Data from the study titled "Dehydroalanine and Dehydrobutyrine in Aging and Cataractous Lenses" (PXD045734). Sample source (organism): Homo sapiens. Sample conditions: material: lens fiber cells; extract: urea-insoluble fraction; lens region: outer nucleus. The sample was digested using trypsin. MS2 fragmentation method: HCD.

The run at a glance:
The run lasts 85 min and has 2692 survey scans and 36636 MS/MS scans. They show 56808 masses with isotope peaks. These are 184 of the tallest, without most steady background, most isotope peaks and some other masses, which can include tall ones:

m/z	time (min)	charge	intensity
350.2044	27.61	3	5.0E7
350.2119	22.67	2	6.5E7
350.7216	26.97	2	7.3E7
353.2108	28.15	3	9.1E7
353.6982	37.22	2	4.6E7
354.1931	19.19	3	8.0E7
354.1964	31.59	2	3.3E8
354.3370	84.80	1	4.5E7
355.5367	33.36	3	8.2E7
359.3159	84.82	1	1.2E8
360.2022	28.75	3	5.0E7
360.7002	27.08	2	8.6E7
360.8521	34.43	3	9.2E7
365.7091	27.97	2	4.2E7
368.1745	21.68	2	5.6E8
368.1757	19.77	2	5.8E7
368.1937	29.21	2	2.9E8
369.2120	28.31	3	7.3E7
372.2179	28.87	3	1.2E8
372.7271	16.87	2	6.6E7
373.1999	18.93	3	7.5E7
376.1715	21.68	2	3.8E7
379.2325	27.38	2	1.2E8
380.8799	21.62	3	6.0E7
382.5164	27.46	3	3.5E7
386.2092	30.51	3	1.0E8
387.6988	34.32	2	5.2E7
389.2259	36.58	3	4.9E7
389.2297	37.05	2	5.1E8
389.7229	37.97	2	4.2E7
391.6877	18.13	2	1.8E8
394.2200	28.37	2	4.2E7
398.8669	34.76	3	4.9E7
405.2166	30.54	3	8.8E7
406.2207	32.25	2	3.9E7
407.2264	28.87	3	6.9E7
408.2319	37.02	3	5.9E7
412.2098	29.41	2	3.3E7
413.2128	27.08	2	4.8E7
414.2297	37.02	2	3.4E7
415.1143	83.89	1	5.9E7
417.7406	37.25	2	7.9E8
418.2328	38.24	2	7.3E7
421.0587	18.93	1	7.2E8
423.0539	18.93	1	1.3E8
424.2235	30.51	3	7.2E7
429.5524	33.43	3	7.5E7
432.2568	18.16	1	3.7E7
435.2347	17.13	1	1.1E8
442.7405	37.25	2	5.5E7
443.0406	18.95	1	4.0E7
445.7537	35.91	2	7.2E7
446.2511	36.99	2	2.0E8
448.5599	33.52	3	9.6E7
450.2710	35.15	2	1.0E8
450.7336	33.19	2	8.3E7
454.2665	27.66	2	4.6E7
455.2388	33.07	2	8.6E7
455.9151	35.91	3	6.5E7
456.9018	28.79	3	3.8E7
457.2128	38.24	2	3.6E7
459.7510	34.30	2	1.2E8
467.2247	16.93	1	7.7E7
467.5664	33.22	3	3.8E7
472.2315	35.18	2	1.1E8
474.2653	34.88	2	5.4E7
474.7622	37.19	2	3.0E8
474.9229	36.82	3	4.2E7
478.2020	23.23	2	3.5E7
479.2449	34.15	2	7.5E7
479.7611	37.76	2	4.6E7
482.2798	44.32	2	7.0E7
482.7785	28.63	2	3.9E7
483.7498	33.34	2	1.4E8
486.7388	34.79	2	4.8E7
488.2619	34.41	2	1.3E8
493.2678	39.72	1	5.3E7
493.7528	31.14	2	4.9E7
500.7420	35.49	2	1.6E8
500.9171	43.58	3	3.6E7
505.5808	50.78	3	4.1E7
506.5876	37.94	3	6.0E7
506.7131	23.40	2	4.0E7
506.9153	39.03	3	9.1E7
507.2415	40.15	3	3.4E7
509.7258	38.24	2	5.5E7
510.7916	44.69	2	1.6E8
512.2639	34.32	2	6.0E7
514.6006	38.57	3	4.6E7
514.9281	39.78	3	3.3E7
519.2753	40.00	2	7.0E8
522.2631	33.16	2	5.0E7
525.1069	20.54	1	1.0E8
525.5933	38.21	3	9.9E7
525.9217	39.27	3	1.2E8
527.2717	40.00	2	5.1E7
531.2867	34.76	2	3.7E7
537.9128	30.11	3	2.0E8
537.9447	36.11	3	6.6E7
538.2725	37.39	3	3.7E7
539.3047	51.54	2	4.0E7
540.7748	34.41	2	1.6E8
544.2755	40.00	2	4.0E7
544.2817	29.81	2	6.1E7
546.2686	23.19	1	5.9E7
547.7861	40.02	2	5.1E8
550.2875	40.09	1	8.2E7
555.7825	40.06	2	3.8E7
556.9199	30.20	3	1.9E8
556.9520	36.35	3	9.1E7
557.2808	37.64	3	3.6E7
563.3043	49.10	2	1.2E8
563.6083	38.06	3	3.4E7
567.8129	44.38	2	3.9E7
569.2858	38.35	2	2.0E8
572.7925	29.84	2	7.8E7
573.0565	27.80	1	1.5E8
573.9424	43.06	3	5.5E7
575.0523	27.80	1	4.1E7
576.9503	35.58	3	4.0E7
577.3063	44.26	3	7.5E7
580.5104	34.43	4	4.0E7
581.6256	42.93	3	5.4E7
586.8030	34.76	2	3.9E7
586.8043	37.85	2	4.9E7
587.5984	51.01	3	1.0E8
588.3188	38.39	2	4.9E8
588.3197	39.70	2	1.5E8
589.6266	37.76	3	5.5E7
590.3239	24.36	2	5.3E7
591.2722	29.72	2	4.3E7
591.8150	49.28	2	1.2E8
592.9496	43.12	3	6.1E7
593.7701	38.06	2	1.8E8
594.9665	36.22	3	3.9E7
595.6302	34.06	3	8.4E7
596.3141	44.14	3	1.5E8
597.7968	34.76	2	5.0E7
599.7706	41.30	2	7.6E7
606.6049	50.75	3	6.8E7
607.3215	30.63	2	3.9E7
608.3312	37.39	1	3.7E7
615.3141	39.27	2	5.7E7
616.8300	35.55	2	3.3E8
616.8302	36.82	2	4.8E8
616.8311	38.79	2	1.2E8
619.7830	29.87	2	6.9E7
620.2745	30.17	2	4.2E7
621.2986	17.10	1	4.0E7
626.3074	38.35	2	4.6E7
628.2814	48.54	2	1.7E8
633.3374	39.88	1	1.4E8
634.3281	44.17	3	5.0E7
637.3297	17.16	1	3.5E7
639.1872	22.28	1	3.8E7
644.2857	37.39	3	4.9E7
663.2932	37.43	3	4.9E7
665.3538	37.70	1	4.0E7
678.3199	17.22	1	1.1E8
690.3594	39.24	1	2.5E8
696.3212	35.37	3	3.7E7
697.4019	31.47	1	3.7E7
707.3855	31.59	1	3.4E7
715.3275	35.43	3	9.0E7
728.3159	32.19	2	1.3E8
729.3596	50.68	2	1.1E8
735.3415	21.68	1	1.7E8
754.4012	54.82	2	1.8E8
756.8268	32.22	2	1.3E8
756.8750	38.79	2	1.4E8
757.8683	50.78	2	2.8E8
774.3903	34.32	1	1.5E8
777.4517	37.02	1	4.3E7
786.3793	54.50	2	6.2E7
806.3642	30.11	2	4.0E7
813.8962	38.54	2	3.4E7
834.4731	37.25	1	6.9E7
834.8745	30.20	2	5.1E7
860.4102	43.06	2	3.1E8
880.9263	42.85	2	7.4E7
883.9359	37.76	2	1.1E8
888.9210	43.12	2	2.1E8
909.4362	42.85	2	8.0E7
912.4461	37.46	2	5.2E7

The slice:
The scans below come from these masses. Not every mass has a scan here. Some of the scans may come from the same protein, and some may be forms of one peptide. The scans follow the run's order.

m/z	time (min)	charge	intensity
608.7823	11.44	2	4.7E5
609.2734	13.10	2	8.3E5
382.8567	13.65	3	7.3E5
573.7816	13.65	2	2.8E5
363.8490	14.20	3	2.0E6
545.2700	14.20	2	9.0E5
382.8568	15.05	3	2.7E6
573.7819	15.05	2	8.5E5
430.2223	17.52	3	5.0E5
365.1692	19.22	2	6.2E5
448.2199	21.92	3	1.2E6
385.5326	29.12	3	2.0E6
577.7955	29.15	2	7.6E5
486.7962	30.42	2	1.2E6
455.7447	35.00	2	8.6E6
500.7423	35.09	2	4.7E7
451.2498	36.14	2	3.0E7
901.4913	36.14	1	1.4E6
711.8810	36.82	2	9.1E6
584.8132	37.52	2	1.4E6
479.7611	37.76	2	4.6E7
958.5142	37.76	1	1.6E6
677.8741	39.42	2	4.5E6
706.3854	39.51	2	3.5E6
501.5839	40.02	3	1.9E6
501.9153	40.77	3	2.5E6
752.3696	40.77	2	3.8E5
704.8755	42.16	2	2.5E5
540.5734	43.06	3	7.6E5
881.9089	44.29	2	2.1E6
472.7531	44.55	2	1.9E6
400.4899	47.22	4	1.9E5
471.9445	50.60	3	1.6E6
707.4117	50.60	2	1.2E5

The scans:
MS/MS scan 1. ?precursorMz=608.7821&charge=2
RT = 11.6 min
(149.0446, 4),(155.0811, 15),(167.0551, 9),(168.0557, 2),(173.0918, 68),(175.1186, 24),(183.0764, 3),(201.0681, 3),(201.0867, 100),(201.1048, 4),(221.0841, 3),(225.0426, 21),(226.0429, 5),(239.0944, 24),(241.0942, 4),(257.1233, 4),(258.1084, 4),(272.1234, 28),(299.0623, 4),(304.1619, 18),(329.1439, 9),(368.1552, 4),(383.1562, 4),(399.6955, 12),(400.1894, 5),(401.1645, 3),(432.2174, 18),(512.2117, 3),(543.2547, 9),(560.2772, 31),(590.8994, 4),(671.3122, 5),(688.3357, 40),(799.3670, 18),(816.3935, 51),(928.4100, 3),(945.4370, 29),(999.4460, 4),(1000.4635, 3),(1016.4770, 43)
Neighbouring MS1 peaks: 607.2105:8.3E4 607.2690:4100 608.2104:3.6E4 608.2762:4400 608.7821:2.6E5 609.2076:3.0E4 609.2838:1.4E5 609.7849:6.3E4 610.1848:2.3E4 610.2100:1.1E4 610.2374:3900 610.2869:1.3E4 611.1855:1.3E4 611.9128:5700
Putative IDs:
  AEAEQQQQER (prob. 99%)
Source protein: Phakinin (BFSP2, Q13515)
Peak assignments: 173.0918 a2 | 175.1186 y1 | 183.0764 b2-H2O | 201.0867 b2 | 257.1233 int QQ | 258.1084 int EQ | 272.1234 b3 | 304.1619 y2 | 329.1439 int AEQ | 383.1562 b4-H2O | 399.6955 y6-H2O++ | 400.1894 y6-NH3++ | 401.1645 b4 | 432.2174 y3 | 543.2547 y4-NH3 | 560.2772 y4 | 671.3122 y5-NH3 | 688.3357 y5 | 799.3670 y6-NH3 | 816.3935 y6 | 928.4100 y7-NH3 | 945.4370 y7 | 999.4460 y8-NH3 | 1016.4770 y8

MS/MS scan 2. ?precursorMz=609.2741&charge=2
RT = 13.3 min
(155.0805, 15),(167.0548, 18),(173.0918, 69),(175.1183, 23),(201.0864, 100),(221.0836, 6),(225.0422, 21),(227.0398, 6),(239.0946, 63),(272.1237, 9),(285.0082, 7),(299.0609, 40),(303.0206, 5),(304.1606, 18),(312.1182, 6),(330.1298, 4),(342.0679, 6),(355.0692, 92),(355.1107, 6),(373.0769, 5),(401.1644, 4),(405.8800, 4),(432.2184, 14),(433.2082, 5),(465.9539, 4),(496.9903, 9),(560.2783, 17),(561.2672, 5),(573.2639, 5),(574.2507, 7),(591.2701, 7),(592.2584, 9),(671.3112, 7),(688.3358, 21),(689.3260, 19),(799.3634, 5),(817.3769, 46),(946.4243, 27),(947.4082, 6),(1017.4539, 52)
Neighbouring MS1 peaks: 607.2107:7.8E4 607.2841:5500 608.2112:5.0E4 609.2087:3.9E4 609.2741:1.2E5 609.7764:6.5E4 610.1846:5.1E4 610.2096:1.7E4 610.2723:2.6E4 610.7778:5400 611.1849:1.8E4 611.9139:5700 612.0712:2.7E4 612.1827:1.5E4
Relative to scan 1, this peptide measures about 0.98 Da heavier. Recurring here: that scan's b2, b3, b4, y1, y2, y3, y4 and y5. Shifted by that mass: that scan's y6 to 817.3769, y7 to 946.4243, y8 to 1017.4539.
Putative IDs:
  AEAEQ[+0.9840]QQQER (prob. 85%)
  AEAEQQ[+0.9840]QQER (prob. 10%)
Source protein: Phakinin (BFSP2, Q13515)
Peak assignments (top candidate): 173.0918 a2 | 175.1183 y1 | 201.0864 b2 | 272.1237 b3 | 304.1606 y2 | 312.1182 int EAE-H2O | 330.1298 int EAE | 401.1644 b4 | 432.2184 y3 | 560.2783 y4 | 671.3112 y5-NH3 | 688.3358 y5 | 799.3634 y6-H2O | 817.3769 y6 | 946.4243 y7 | 1017.4539 y8

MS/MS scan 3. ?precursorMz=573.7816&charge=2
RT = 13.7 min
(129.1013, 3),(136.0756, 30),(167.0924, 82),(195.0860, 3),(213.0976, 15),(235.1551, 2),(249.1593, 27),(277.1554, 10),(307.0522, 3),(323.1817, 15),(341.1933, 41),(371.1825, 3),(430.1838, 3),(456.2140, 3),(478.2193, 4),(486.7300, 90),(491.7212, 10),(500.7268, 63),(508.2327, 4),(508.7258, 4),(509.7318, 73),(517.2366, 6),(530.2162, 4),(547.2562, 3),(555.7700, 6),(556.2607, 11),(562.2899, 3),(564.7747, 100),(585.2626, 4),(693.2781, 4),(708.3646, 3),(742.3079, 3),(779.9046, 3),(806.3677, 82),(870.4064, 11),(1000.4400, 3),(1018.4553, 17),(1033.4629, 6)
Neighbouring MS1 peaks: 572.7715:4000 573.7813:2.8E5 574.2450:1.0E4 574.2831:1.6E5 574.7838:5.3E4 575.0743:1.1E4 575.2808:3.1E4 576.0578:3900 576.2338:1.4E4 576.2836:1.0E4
Putative IDs:
  LYEREDH[+57.0215]K (prob. 90%)
Source protein: Gamma-crystallin C (CRYGC, P07315)
Peak assignments: 129.1013 y1-H2O | 136.0756 imm(Y) | 249.1593 a2 | 277.1554 b2 | 323.1817 y2-H2O | 341.1933 y2 | 371.1825 y5++ | 456.2140 y3 | 491.7212 b7-H2O++ | 500.7268 b7++ | 508.2327 y7-H2O++ | 508.7258 y7-NH3++ | 517.2366 y7++ | 530.2162 int ERED | 562.2899 b4 | 564.7747 precursor-H2O++ | 585.2626 y4 | 806.3677 b6 | 870.4064 y6 | 1000.4400 b7 | 1033.4629 y7

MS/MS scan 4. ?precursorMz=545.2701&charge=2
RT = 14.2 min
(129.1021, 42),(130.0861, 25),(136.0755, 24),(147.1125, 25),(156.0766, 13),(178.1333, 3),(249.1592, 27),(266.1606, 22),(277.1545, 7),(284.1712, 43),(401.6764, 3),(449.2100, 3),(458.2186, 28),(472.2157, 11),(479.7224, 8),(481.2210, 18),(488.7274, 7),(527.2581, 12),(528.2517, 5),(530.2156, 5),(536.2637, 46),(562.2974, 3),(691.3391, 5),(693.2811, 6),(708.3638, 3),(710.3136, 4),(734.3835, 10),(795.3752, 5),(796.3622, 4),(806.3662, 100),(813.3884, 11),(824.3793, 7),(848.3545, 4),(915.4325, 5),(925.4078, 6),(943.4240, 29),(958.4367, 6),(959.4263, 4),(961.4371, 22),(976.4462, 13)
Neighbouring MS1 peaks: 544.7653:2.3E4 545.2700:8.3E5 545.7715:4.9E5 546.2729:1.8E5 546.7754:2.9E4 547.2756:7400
Relative to scan 3, this peptide measures about 57.02 Da lighter. The peaks in common include scan 3's b2, b4 and b6. Shifted by that mass, divided by the ion's charge: scan 3's b7 to 943.4240, b7++ to 472.2157, y2 to 284.1712, y6 to 813.3884, y7 to 976.4462.
Putative IDs:
  LYEREDHK (prob. 99%)
Source protein: Gamma-crystallin C (CRYGC, P07315)
Peak assignments: 129.1021 y1-H2O | 130.0861 y1-NH3 | 136.0755 imm(Y) | 147.1125 y1 | 249.1592 a2 | 266.1606 y2-H2O | 277.1545 b2 | 284.1712 y2 | 449.2100 int YER | 472.2157 b7++ | 479.7224 y7-H2O++ | 488.7274 y7++ | 530.2156 int ERED | 536.2637 precursor-H2O++ | 562.2974 b4 | 691.3391 b5 | 795.3752 y6-H2O | 796.3622 y6-NH3 | 806.3662 b6 | 813.3884 y6 | 915.4325 a7 | 925.4078 b7-H2O | 943.4240 b7 | 958.4367 y7-H2O | 959.4263 y7-NH3 | 976.4462 y7

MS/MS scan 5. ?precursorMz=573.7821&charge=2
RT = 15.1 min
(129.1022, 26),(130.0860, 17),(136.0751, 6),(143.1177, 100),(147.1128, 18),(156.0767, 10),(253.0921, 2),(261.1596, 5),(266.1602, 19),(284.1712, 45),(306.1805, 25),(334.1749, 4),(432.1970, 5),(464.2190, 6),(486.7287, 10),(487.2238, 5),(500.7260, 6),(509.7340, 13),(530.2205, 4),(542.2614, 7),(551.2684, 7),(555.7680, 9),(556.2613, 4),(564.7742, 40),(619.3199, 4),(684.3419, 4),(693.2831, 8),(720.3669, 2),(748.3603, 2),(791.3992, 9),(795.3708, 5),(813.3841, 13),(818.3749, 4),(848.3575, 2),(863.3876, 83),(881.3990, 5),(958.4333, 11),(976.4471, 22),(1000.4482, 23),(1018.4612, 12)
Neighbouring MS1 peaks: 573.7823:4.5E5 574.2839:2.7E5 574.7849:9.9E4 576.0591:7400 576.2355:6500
Compared with scan 4, the neutral mass is about 57.02 Da heavier. Recurring here: that scan's y1, y2, y6 and y7. Moved by the same mass: scan 4's b2 to 334.1749, b4 to 619.3199, b5 to 748.3603, b6 to 863.3876, b7 to 1000.4482.
Putative IDs:
  [+57.0215]-LYEREDHK (prob. 85%)
Source protein: Gamma-crystallin C (CRYGC, P07315)
Peak assignments: 129.1022 y1-H2O | 130.0860 y1-NH3 | 136.0751 imm(Y) | 143.1177 a1 | 147.1128 y1 | 253.0921 int DH | 266.1602 y2-H2O | 284.1712 y2 | 306.1805 a2 | 334.1749 b2 | 432.1970 b6++ | 500.7260 b7++ | 530.2205 int ERED | 564.7742 precursor-H2O++ | 619.3199 b4 | 684.3419 y5 | 720.3669 a5 | 748.3603 b5 | 795.3708 y6-H2O | 813.3841 y6 | 863.3876 b6 | 958.4333 y7-H2O | 976.4471 y7 | 1000.4482 b7

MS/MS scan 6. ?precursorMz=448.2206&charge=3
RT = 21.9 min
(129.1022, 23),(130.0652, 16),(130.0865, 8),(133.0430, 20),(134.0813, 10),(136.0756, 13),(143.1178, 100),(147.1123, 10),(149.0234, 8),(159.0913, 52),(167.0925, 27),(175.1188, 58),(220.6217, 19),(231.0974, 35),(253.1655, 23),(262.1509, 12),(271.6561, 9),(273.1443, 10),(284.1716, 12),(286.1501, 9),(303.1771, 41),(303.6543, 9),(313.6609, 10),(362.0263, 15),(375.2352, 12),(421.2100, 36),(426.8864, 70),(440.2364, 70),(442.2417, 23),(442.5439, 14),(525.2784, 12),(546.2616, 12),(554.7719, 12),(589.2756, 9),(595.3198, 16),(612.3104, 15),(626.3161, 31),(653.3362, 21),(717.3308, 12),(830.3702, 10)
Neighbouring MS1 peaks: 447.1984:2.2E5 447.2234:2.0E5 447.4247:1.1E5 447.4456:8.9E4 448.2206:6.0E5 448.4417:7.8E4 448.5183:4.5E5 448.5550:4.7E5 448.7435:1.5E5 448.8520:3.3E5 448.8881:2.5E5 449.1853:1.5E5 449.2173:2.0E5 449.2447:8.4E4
Putative IDs:
  IRD[+57.0215]M[+15.9949]QWHQR (prob. 50%)
  [+57.0215]-IRDM[+15.9949]QWHQR (prob. 25%)
Source protein: Beta-crystallin B2 (CRYBB2, P43320), if the peptide is right
Peak assignments (top candidate): 159.0913 imm(W) | 175.1188 y1 | 220.6217 y3++ | 253.1655 b2-NH3 | 286.1501 y2-NH3 | 303.1771 y2 | 313.6609 y4++ | 426.8864 precursor-CH4SO+++ | 440.2364 y3 | 442.2417 b3 | 442.5439 precursor-NH3+++ | 525.2784 b4-CH4SO | 589.2756 b4 | 626.3161 y4 | 653.3362 b5-CH4SO | 717.3308 b5

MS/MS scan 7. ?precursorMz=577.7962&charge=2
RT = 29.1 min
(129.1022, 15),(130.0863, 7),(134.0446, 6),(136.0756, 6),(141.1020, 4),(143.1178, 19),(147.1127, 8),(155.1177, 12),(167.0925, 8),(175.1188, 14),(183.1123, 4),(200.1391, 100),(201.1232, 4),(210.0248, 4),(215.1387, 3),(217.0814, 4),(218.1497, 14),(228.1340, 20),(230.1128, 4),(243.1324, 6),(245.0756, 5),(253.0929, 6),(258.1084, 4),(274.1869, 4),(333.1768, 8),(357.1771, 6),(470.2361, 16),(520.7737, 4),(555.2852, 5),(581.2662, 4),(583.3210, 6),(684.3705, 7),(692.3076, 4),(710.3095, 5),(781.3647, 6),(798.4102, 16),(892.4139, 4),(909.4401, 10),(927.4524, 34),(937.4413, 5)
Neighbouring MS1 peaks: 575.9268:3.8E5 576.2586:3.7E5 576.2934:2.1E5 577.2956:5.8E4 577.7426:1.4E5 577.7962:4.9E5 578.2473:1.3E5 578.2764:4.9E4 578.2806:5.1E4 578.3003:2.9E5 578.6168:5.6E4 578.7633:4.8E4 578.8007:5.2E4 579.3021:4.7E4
Putative IDs:
  [+57.0215]-GLENTLHDAK (prob. 85%)
Source protein: Phakinin (BFSP2, Q13515)
Peak assignments: 129.1022 y1-H2O | 130.0863 y1-NH3 | 147.1127 y1 | 200.1391 a2 | 201.1232 y2-NH3 | 215.1387 int TL | 218.1497 y2 | 228.1340 b2 | 243.1324 int LE | 253.0929 int HD | 333.1768 y3 | 357.1771 b3 | 470.2361 y4 | 520.7737 y9++ | 583.3210 y5 | 684.3705 y6 | 798.4102 y7 | 909.4401 y8-H2O | 927.4524 y8 | 937.4413 b8

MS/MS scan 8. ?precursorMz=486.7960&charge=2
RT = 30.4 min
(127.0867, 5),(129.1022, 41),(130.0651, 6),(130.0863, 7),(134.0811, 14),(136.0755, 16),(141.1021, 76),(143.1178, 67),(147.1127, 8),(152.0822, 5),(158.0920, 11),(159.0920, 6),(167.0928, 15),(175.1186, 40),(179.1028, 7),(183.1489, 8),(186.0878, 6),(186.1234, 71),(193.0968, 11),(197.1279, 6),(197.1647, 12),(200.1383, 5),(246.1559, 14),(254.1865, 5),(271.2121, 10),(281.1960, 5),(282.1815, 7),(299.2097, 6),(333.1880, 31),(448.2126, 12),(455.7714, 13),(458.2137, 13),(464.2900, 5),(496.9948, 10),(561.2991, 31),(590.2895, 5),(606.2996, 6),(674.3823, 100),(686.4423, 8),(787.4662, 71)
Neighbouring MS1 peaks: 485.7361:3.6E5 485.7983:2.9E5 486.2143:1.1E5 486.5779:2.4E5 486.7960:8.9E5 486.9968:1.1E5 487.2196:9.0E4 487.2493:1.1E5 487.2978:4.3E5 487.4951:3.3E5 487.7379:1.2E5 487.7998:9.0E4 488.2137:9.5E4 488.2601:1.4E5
Putative IDs:
  [+57.0215]-KLILDSAR (prob. 80%)
  K[+57.0215]LILDSAR (prob. 5%)
Source protein: Transketolase (TKT, P29401)
Peak assignments (top candidate): 158.0920 y1-NH3 | 175.1186 y1 | 186.1234 b1 | 246.1559 y2 | 254.1865 b4-H2O++ | 271.2121 a2 | 281.1960 b2-H2O | 282.1815 b2-NH3 | 299.2097 b2 | 333.1880 y3 | 448.2126 y4 | 561.2991 y5 | 674.3823 y6 | 787.4662 y7

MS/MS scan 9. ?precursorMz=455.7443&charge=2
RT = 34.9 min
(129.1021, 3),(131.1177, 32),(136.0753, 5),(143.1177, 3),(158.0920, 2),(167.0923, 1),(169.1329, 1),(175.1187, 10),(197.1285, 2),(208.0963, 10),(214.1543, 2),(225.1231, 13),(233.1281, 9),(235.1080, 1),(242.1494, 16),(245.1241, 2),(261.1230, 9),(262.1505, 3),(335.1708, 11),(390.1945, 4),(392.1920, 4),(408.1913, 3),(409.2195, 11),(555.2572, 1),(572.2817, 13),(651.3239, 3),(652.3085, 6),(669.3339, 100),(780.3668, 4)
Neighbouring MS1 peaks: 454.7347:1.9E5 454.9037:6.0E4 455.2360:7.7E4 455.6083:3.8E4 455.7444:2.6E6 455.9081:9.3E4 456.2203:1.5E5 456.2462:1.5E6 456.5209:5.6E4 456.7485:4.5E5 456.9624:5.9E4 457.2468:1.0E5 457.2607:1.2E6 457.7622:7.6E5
Putative IDs:
  LQPYFSR (prob. 99%)
Source protein: Gamma-crystallin C (CRYGC, P07315) (or a close relative)
Peak assignments: 136.0753 imm(Y) | 158.0920 y1-NH3 | 175.1187 y1 | 214.1543 a2 | 225.1231 b2-NH3 | 233.1281 int PY-CO | 235.1080 int FS | 242.1494 b2 | 245.1241 y2-NH3 | 261.1230 int PY | 262.1505 y2 | 335.1708 y5++ | 390.1945 y6-H2O++ | 392.1920 y3-NH3 | 408.1913 int PYF | 409.2195 y3 | 555.2572 y4-NH3 | 572.2817 y4 | 651.3239 y5-H2O | 652.3085 y5-NH3 | 669.3339 y5 | 780.3668 y6-NH3

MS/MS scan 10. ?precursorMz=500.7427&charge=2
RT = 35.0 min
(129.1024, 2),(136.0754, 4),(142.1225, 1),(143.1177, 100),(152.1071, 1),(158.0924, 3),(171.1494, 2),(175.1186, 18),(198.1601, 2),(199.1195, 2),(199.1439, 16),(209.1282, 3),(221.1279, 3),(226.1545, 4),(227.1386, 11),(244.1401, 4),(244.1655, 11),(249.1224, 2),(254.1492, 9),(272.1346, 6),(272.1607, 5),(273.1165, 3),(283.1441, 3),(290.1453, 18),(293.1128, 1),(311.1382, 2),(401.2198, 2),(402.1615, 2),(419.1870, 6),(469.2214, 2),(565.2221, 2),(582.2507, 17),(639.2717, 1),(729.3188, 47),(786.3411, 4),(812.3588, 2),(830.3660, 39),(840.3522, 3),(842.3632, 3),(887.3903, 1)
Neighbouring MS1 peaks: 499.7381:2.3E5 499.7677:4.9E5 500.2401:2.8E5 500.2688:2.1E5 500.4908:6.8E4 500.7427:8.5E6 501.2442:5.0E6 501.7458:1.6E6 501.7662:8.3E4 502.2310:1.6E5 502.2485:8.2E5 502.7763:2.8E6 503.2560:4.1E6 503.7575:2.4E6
Putative IDs: unknown

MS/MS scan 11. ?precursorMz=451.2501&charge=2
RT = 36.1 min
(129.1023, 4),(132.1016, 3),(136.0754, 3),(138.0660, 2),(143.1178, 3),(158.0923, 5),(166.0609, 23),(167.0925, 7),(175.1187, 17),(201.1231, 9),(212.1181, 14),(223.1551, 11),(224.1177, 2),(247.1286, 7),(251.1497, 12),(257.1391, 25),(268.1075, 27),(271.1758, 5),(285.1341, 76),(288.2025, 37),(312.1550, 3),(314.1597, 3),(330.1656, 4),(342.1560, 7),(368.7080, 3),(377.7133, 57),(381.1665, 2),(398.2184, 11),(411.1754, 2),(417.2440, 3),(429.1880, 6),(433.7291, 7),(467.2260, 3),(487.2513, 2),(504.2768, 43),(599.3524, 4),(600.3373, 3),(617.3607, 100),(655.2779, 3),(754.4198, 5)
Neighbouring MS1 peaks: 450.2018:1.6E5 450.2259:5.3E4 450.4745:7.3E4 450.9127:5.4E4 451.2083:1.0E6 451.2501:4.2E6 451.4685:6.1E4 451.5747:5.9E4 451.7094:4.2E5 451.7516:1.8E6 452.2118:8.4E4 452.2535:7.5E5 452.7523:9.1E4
Putative IDs:
  FHLSEIR (prob. 99%)
Source protein: Gamma-crystallin C (CRYGC, P07315)
Peak assignments: 158.0923 y1-NH3 | 175.1187 y1 | 201.1231 int LS | 223.1551 int HL-CO | 251.1497 int HL | 257.1391 a2 | 271.1758 y2-NH3 | 285.1341 b2 | 288.2025 y2 | 312.1550 int LSE-H2O | 330.1656 int LSE | 368.7080 y6-H2O++ | 377.7133 y6++ | 398.2184 b3 | 417.2440 y3 | 467.2260 int HLSE | 487.2513 y4-NH3 | 504.2768 y4 | 599.3524 y5-H2O | 600.3373 y5-NH3 | 617.3607 y5 | 754.4198 y6

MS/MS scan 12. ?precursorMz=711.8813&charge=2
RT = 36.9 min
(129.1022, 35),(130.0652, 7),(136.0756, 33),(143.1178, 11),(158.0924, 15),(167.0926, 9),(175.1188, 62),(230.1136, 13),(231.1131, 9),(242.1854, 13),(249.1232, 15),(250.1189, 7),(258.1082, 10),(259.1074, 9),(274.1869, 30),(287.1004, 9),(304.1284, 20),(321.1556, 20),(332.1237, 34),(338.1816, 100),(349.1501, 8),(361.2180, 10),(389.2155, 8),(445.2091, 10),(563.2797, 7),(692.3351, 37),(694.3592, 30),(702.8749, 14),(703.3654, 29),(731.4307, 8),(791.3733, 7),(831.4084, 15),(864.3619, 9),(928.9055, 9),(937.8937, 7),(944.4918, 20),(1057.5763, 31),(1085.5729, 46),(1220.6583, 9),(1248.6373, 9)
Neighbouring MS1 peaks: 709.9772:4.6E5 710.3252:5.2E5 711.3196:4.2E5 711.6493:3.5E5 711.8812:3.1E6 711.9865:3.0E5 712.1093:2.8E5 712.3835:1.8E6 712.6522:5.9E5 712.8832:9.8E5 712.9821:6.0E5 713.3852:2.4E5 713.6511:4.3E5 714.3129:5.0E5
Putative IDs:
  [+57.0215]-QYLLRPQEYR (prob. 35%)
Source protein: Gamma-crystallin C (CRYGC, P07315), if the peptide is right
Peak assignments: 136.0756 imm(Y) | 158.0924 a1 | 175.1188 y1 | 230.1136 int QE-CO | 258.1082 int QE | 321.1556 a2 | 332.1237 b2-NH3 | 338.1816 y2 | 349.1501 b2 | 445.2091 b3-NH3 | 692.3351 y5 | 702.8749 precursor-H2O++ | 703.3654 precursor-NH3++ | 831.4084 y6-NH3 | 944.4918 y7-NH3 | 1057.5763 y8-NH3 | 1085.5729 b8 | 1248.6373 b9

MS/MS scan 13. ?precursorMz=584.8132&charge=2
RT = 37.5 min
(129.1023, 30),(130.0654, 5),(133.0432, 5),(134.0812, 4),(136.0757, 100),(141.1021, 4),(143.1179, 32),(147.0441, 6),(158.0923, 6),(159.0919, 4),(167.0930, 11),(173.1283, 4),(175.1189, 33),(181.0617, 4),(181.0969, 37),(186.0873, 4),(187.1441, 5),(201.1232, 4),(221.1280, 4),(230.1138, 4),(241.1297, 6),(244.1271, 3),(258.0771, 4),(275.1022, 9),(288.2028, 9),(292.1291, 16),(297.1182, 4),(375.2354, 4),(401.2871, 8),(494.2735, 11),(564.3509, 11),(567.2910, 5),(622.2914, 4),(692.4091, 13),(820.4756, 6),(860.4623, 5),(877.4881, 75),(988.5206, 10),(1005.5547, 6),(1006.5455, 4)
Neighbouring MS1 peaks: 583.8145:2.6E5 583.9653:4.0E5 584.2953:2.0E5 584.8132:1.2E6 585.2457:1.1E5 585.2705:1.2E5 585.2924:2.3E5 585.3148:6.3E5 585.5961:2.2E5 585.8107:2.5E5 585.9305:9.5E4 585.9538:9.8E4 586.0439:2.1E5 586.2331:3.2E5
Putative IDs:
  YQGQQYLLR (prob. 99%)
Source protein: Gamma-crystallin C (CRYGC, P07315)
Peak assignments: 136.0757 imm(Y) | 158.0923 y1-NH3 | 175.1189 y1 | 186.0873 int QG | 275.1022 b2-NH3 | 288.2028 y2 | 292.1291 b2 | 401.2871 y3 | 564.3509 y4 | 692.4091 y5 | 820.4756 y6 | 860.4623 y7-NH3 | 877.4881 y7 | 988.5206 y8-NH3 | 1005.5547 y8

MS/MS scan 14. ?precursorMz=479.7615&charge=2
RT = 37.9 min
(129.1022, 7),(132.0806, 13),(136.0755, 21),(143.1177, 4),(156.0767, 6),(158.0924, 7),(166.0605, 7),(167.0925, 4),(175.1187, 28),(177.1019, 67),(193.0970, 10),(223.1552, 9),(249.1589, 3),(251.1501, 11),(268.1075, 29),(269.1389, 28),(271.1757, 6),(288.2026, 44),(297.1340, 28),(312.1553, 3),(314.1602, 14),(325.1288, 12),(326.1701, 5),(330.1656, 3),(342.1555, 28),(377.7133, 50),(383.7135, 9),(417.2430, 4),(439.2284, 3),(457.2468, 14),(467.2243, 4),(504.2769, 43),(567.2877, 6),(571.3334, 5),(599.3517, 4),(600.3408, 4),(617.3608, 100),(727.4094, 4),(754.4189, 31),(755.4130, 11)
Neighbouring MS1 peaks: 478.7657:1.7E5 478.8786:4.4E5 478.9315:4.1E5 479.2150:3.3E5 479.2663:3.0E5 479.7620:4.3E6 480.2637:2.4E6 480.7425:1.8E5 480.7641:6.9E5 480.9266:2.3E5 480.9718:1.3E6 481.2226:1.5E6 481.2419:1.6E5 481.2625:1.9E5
Relative to scan 11, the neutral mass is about 57.02 Da heavier. The peaks in common include scan 11's y1, y2, y3, y4, y5, y6 and y6++. Moved by the same mass: scan 11's b2 to 342.1555.
Putative IDs:
  [+57.0215]-FHLSEIR (prob. 90%)
Source protein: Gamma-crystallin C (CRYGC, P07315)
Peak assignments: 158.0924 y1-NH3 | 175.1187 y1 | 177.1019 a1 | 223.1552 int HL-CO | 251.1501 int HL | 271.1757 y2-NH3 | 288.2026 y2 | 312.1553 int LSE-H2O | 314.1602 a2 | 330.1656 int LSE | 342.1555 b2 | 377.7133 y6++ | 417.2430 y3 | 467.2243 int HLSE | 504.2769 y4 | 599.3517 y5-H2O | 617.3608 y5 | 754.4189 y6

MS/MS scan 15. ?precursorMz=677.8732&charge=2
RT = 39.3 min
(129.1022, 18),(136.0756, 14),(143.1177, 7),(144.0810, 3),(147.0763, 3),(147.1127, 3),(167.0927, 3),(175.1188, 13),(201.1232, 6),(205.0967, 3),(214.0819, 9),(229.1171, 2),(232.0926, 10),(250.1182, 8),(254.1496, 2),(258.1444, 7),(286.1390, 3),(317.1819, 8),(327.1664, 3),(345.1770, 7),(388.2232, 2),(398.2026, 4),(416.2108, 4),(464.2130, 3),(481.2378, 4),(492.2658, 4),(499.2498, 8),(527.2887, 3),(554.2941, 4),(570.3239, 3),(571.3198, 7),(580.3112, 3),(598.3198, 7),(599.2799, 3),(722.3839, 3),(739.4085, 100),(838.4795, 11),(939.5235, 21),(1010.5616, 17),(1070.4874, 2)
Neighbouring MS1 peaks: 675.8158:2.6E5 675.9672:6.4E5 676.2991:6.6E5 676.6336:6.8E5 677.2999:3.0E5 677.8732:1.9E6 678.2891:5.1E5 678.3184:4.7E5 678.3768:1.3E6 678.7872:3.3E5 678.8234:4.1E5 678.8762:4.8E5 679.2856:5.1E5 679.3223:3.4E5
Putative IDs:
  SSGLATVPAPGLER (prob. 99%)
Source protein: Phakinin (BFSP2, Q13515)
Peak assignments: 147.0763 a2 | 175.1188 y1 | 201.1232 int TV | 214.0819 b3-H2O | 232.0926 b3 | 258.1444 int SGL | 317.1819 a4 | 327.1664 b4-H2O | 345.1770 b4 | 398.2026 b5-H2O | 416.2108 b5 | 499.2498 b6-H2O | 554.2941 y5-NH3 | 571.3198 y5 | 598.3198 b7-H2O | 722.3839 y7-NH3 | 739.4085 y7 | 838.4795 y8 | 939.5235 y9 | 1010.5616 y10

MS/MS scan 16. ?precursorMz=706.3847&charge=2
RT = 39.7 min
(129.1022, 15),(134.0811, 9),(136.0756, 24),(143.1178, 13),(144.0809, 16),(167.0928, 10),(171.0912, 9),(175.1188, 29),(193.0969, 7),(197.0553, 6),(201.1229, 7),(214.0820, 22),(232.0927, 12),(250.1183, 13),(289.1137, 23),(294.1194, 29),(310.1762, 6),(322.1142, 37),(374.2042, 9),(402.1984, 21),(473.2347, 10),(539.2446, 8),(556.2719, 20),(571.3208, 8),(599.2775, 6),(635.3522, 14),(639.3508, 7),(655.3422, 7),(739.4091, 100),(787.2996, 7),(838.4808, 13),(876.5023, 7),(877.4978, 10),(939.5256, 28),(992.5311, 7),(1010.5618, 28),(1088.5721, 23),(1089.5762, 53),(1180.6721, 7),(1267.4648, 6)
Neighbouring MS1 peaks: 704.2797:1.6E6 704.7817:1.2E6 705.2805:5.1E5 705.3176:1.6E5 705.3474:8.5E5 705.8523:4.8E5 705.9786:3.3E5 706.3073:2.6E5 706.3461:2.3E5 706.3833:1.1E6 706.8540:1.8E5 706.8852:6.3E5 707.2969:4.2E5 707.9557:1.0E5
Against scan 15, this peptide measures about 57.02 Da heavier. The peaks in common include scan 15's y1, y5, y7, y8, y9 and y10. Moved by the same mass: that scan's b3 to 289.1137, b4 to 402.1984, b5 to 473.2347.
Putative IDs:
  [+57.0215]-SSGLATVPAPGLER (prob. 70%)
Source protein: Phakinin (BFSP2, Q13515), if the peptide is right
Peak assignments: 175.1188 y1 | 201.1229 int TV | 214.0820 b2-H2O | 232.0927 b2 | 289.1137 b3 | 374.2042 a4 | 402.1984 b4 | 473.2347 b5 | 556.2719 b6-H2O | 571.3208 y5 | 655.3422 b7-H2O | 739.4091 y7 | 838.4808 y8 | 939.5256 y9 | 1010.5618 y10 | 1180.6721 y12

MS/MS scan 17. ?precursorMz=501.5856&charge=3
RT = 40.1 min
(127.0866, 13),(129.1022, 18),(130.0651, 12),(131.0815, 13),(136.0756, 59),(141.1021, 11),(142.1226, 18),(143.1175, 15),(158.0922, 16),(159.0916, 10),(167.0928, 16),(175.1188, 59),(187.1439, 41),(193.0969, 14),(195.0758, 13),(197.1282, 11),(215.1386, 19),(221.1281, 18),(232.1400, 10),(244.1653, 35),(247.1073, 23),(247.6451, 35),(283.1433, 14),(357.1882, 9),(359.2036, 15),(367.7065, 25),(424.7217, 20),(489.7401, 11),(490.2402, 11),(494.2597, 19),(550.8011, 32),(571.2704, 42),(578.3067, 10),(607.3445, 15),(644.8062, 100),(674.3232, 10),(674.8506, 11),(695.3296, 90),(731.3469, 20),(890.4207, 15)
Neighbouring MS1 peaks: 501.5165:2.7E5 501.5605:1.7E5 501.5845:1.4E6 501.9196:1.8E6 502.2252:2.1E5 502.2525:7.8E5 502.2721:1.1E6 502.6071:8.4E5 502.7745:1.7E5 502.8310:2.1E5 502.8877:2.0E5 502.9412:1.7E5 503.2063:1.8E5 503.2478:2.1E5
Putative IDs:
  ITFYEDRAFQGR (prob. 99%)
Source protein: Gamma-crystallin C (CRYGC, P07315) (or a close relative)
Peak assignments: 136.0756 imm(Y) | 158.0922 y1-NH3 | 175.1188 y1 | 187.1439 a2 | 197.1282 b2-H2O | 215.1386 b2 | 232.1400 y2 | 367.7065 y6++ | 489.7401 y8++ | 490.2402 y4-NH3 | 571.2704 y9++ | 578.3067 y5 | 644.8062 y10++ | 695.3296 y11++

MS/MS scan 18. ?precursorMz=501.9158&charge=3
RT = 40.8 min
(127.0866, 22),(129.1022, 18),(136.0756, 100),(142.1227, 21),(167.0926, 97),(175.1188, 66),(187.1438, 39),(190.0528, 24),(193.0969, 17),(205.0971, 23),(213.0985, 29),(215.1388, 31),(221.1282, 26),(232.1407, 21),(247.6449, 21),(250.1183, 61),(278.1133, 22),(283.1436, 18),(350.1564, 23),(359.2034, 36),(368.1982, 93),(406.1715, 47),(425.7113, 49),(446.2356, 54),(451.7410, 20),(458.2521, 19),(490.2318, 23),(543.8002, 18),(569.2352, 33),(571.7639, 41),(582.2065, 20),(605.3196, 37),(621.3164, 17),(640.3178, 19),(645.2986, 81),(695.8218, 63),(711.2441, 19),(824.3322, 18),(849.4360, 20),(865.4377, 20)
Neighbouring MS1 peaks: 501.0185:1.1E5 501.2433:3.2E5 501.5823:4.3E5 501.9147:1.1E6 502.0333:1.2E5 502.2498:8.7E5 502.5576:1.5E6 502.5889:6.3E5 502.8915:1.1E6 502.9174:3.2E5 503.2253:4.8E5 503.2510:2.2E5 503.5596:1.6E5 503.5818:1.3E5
Relative to scan 17, the neutral mass is about 0.99 Da heavier. Shared peaks include scan 17's b2, y1 and y2. Shifted by that mass, divided by the ion's charge: that scan's y6++ to 368.1982, y8++ to 490.2318, y9++ to 571.7639, y10++ to 645.2986, y11++ to 695.8218.
Putative IDs:
  ITFYEDRAFQ[+0.9840]GR (prob. 95%)
Source protein: Gamma-crystallin C (CRYGC, P07315) (or a close relative)
Peak assignments: 136.0756 imm(Y) | 175.1188 y1 | 187.1438 a2 | 215.1388 b2 | 232.1407 y2 | 368.1982 y6++ | 425.7113 y7++ | 490.2318 y8++ | 571.7639 y9++ | 645.2986 y10++ | 695.8218 y11++

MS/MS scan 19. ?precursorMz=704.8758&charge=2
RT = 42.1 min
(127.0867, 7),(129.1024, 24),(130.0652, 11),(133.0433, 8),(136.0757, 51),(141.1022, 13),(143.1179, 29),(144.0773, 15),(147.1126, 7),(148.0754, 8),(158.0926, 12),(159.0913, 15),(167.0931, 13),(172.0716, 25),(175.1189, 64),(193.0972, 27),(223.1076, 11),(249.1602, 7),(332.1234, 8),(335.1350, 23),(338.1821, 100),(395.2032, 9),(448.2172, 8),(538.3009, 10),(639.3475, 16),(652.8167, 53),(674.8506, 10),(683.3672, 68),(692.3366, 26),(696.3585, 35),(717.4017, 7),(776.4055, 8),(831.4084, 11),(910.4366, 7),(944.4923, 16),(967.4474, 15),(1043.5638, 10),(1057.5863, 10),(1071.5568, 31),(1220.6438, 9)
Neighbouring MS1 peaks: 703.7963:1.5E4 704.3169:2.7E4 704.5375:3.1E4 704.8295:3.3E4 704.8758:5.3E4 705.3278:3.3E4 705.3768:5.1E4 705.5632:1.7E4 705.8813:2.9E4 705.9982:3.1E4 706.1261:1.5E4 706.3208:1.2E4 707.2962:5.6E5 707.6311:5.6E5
Putative IDs:
  [+43.0058]-QYLLRPQEYR (prob. 90%)
Source protein: Gamma-crystallin C (CRYGC, P07315)
Peak assignments: 136.0757 imm(Y) | 144.0773 a1 | 158.0926 y1-NH3 | 172.0716 b1 | 175.1189 y1 | 335.1350 b2 | 338.1821 y2 | 448.2172 b3 | 692.3366 y5 | 696.3585 precursor-NH3++ | 717.4017 b5 | 831.4084 y6-NH3 | 944.4923 y7-NH3 | 1043.5638 a8 | 1057.5863 y8-NH3 | 1071.5568 b8 | 1220.6438 y9-NH3

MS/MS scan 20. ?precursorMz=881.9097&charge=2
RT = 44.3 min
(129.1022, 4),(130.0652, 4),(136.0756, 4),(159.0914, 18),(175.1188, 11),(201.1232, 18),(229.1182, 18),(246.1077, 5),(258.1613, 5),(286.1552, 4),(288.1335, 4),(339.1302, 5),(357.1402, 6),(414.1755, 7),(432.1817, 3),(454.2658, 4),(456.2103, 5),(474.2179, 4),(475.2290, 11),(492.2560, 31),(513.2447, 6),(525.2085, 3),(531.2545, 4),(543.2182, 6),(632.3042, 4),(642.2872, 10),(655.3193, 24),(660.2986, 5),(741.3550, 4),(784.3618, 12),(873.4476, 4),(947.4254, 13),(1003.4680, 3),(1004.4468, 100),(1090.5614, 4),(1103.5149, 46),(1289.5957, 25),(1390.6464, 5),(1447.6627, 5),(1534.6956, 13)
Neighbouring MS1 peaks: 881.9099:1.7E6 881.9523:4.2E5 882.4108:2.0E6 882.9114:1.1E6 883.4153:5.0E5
Putative IDs:
  VQ[+0.9840]SGTWVGYQ[+0.9840]YPGYR (prob. 98%)
Source protein: Beta-crystallin B2 (CRYBB2, P43320)
Peak assignments: 136.0756 imm(Y) | 159.0914 imm(W) | 175.1188 y1 | 201.1232 a2 | 229.1182 b2 | 246.1077 int SGT | 258.1613 int WV-CO | 286.1552 int WV | 288.1335 int TW | 456.2103 b5-H2O | 474.2179 b5 | 475.2290 y4-NH3 | 492.2560 y4 | 632.3042 a6 | 642.2872 b6-H2O | 655.3193 y5 | 660.2986 b6 | 741.3550 b7-H2O | 784.3618 y6 | 947.4254 y7 | 1004.4468 y8 | 1103.5149 y9 | 1289.5957 y10 | 1390.6464 y11 | 1447.6627 y12 | 1534.6956 y13

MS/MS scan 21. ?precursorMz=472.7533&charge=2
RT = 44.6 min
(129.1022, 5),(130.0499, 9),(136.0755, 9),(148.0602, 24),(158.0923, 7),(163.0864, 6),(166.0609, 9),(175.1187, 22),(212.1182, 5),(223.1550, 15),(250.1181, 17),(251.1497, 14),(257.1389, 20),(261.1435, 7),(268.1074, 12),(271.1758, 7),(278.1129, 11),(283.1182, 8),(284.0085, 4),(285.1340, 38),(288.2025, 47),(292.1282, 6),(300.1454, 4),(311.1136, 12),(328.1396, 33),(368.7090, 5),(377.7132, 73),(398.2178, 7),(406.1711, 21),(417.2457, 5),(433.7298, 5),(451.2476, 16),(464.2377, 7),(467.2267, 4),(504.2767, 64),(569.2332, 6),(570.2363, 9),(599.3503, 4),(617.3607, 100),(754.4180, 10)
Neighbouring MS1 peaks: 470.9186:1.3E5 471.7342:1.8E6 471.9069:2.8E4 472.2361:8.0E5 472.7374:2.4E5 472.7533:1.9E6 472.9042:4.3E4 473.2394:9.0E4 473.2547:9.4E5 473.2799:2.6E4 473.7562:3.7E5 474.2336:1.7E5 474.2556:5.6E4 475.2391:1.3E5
Against scan 14, this peptide measures about 14.02 Da lighter. Shared peaks include that scan's y1, y2, y3, y4, y5, y6 and y6++. Shifted by that mass: scan 14's b2 to 328.1396.
Putative IDs:
  [+43.0058]-FHLSEIR (prob. 90%)
Source protein: Gamma-crystallin C (CRYGC, P07315)
Peak assignments: 158.0923 y1-NH3 | 163.0864 a1 | 175.1187 y1 | 223.1550 int HL-CO | 251.1497 int HL | 271.1758 y2-NH3 | 288.2025 y2 | 300.1454 a2 | 328.1396 b2 | 368.7090 y6-H2O++ | 377.7132 y6++ | 417.2457 y3 | 464.2377 precursor-NH3++ | 467.2267 int HLSE | 504.2767 y4 | 599.3503 y5-H2O | 617.3607 y5 | 754.4180 y6

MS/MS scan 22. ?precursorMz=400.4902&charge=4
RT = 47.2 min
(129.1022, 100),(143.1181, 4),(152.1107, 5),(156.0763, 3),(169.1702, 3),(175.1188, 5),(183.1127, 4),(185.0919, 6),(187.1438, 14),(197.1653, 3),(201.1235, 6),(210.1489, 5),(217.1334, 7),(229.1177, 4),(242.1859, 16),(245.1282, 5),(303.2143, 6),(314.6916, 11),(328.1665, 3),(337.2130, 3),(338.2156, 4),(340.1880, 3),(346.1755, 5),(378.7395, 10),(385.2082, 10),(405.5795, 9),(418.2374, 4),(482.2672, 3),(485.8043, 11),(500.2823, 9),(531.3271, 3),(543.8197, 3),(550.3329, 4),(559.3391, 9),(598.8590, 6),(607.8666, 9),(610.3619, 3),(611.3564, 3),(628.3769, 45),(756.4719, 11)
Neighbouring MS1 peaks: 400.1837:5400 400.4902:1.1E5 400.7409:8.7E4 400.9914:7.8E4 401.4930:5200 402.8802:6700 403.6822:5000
Putative IDs:
  [+57.0215]-VLDPFTIKPLDRK (prob. 70%)
Source protein: Transketolase (TKT, P29401), if the peptide is right
Peak assignments: 129.1022 a1 | 152.1107 y2++ | 201.1235 int LD-CO | 217.1334 int PF-CO | 229.1177 int LD | 242.1859 a2 | 245.1282 int PF | 303.2143 y2 | 314.6916 y5++ | 328.1665 int PFT-H2O | 346.1755 int PFT | 378.7395 y6++ | 385.2082 b3 | 405.5795 y10+++ | 418.2374 y3 | 485.8043 y8++ | 531.3271 y4 | 550.3329 y9-H2O++ | 559.3391 y9++ | 598.8590 y10-H2O++ | 607.8666 y10++ | 610.3619 y5-H2O | 611.3564 y5-NH3 | 628.3769 y5 | 756.4719 y6

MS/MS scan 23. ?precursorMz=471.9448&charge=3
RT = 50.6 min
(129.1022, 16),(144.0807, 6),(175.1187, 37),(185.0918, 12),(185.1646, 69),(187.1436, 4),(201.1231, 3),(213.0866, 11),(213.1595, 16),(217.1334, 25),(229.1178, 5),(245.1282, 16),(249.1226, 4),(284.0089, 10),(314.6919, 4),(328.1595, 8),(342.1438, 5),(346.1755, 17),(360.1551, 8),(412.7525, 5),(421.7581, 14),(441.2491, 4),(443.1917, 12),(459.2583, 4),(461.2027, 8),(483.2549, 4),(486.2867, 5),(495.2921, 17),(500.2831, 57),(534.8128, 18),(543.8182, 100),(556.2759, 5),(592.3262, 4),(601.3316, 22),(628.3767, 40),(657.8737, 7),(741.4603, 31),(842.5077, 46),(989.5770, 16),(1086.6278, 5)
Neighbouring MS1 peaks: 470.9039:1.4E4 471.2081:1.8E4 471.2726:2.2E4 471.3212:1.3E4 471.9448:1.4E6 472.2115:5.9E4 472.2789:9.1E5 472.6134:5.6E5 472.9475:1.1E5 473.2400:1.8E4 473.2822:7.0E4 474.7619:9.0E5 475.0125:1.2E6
Putative IDs:
  VLDPFTIKPLDR (prob. 99%)
Source protein: Transketolase (TKT, P29401)
Peak assignments: 175.1187 y1 | 185.0918 int DP-CO | 185.1646 a2 | 201.1231 int LD-CO | 213.0866 int DP | 213.1595 b2 | 217.1334 int PF-CO | 229.1178 int LD | 245.1282 int PF | 249.1226 int FT | 314.6919 y5++ | 346.1755 int PFT | 360.1551 int DPF | 412.7525 y7-H2O++ | 421.7581 y7++ | 459.2583 int PFTI | 461.2027 int DPFT | 483.2549 y4-NH3 | 486.2867 y8-H2O++ | 495.2921 y8++ | 500.2831 y4 | 534.8128 y9-H2O++ | 543.8182 y9++ | 592.3262 y10-H2O++ | 601.3316 y10++ | 628.3767 y5 | 657.8737 y11++ | 741.4603 y6 | 842.5077 y7 | 989.5770 y8 | 1086.6278 y9

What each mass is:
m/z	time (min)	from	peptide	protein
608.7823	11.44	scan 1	AEAEQQQQER	BFSP2
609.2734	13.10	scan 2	AEAEQ[+0.9840]QQQER (site uncertain)	BFSP2
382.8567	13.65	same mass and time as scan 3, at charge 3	LYEREDH[+57.0215]K	CRYGC
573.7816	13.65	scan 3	LYEREDH[+57.0215]K	CRYGC
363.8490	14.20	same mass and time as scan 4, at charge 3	LYEREDHK	CRYGC
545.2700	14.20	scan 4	LYEREDHK	CRYGC
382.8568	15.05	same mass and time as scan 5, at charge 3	[+57.0215]-LYEREDHK	CRYGC
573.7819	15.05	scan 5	[+57.0215]-LYEREDHK	CRYGC
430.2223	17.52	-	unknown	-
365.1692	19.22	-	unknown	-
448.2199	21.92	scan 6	IRD[+57.0215]M[+15.9949]QWHQR (only a guess)	CRYBB2, if the peptide is right
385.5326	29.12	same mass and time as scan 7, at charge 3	[+57.0215]-GLENTLHDAK	BFSP2
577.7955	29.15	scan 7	[+57.0215]-GLENTLHDAK	BFSP2
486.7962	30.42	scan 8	[+57.0215]-KLILDSAR (site uncertain)	TKT
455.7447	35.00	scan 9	LQPYFSR	CRYGC (or a close relative)
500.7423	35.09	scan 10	unknown	-
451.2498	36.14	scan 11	FHLSEIR	CRYGC
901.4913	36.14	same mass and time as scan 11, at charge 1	FHLSEIR	CRYGC
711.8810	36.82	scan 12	[+57.0215]-QYLLRPQEYR (only a guess)	CRYGC, if the peptide is right
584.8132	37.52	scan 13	YQGQQYLLR	CRYGC
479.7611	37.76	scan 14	[+57.0215]-FHLSEIR	CRYGC
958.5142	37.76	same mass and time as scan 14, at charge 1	[+57.0215]-FHLSEIR	CRYGC
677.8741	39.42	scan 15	SSGLATVPAPGLER	BFSP2
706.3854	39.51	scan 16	[+57.0215]-SSGLATVPAPGLER (uncertain)	BFSP2, if the peptide is right
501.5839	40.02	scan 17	ITFYEDRAFQGR	CRYGC (or a close relative)
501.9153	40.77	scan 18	ITFYEDRAFQ[+0.9840]GR	CRYGC (or a close relative)
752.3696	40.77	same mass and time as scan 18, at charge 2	ITFYEDRAFQ[+0.9840]GR	CRYGC (or a close relative)
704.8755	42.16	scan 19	[+43.0058]-QYLLRPQEYR	CRYGC
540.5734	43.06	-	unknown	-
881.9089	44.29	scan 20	VQ[+0.9840]SGTWVGYQ[+0.9840]YPGYR	CRYBB2
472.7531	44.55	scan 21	[+43.0058]-FHLSEIR	CRYGC
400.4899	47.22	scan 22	[+57.0215]-VLDPFTIKPLDRK (uncertain)	TKT, if the peptide is right
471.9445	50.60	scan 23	VLDPFTIKPLDR	TKT
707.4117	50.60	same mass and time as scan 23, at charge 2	VLDPFTIKPLDR	TKT

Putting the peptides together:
- Scans 1, 2, 7 and 15: 3 peptides of Phakinin (BFSP2, Q13515). These scans cover residues 90-103, 344-353 and 379-388 of its 415 residues. Scan 16 may belong here too.
- Scans 3, 4, 5, 9, 11, 13, 14, 17, 18, 19 and 21: 6 peptides of Gamma-crystallin C (CRYGC, P07315). These scans cover residues 4-15, 26-32, 51-59, 92-99, 116-122 and 143-152 of its 174 residues. 2 of the peptides could also come from a close relative. Scan 12 may belong here too.
- Scans 8 and 23: 2 peptides of Transketolase (TKT, P29401). These scans cover residues 531-550 of its 623 residues. Scan 22 may belong here too.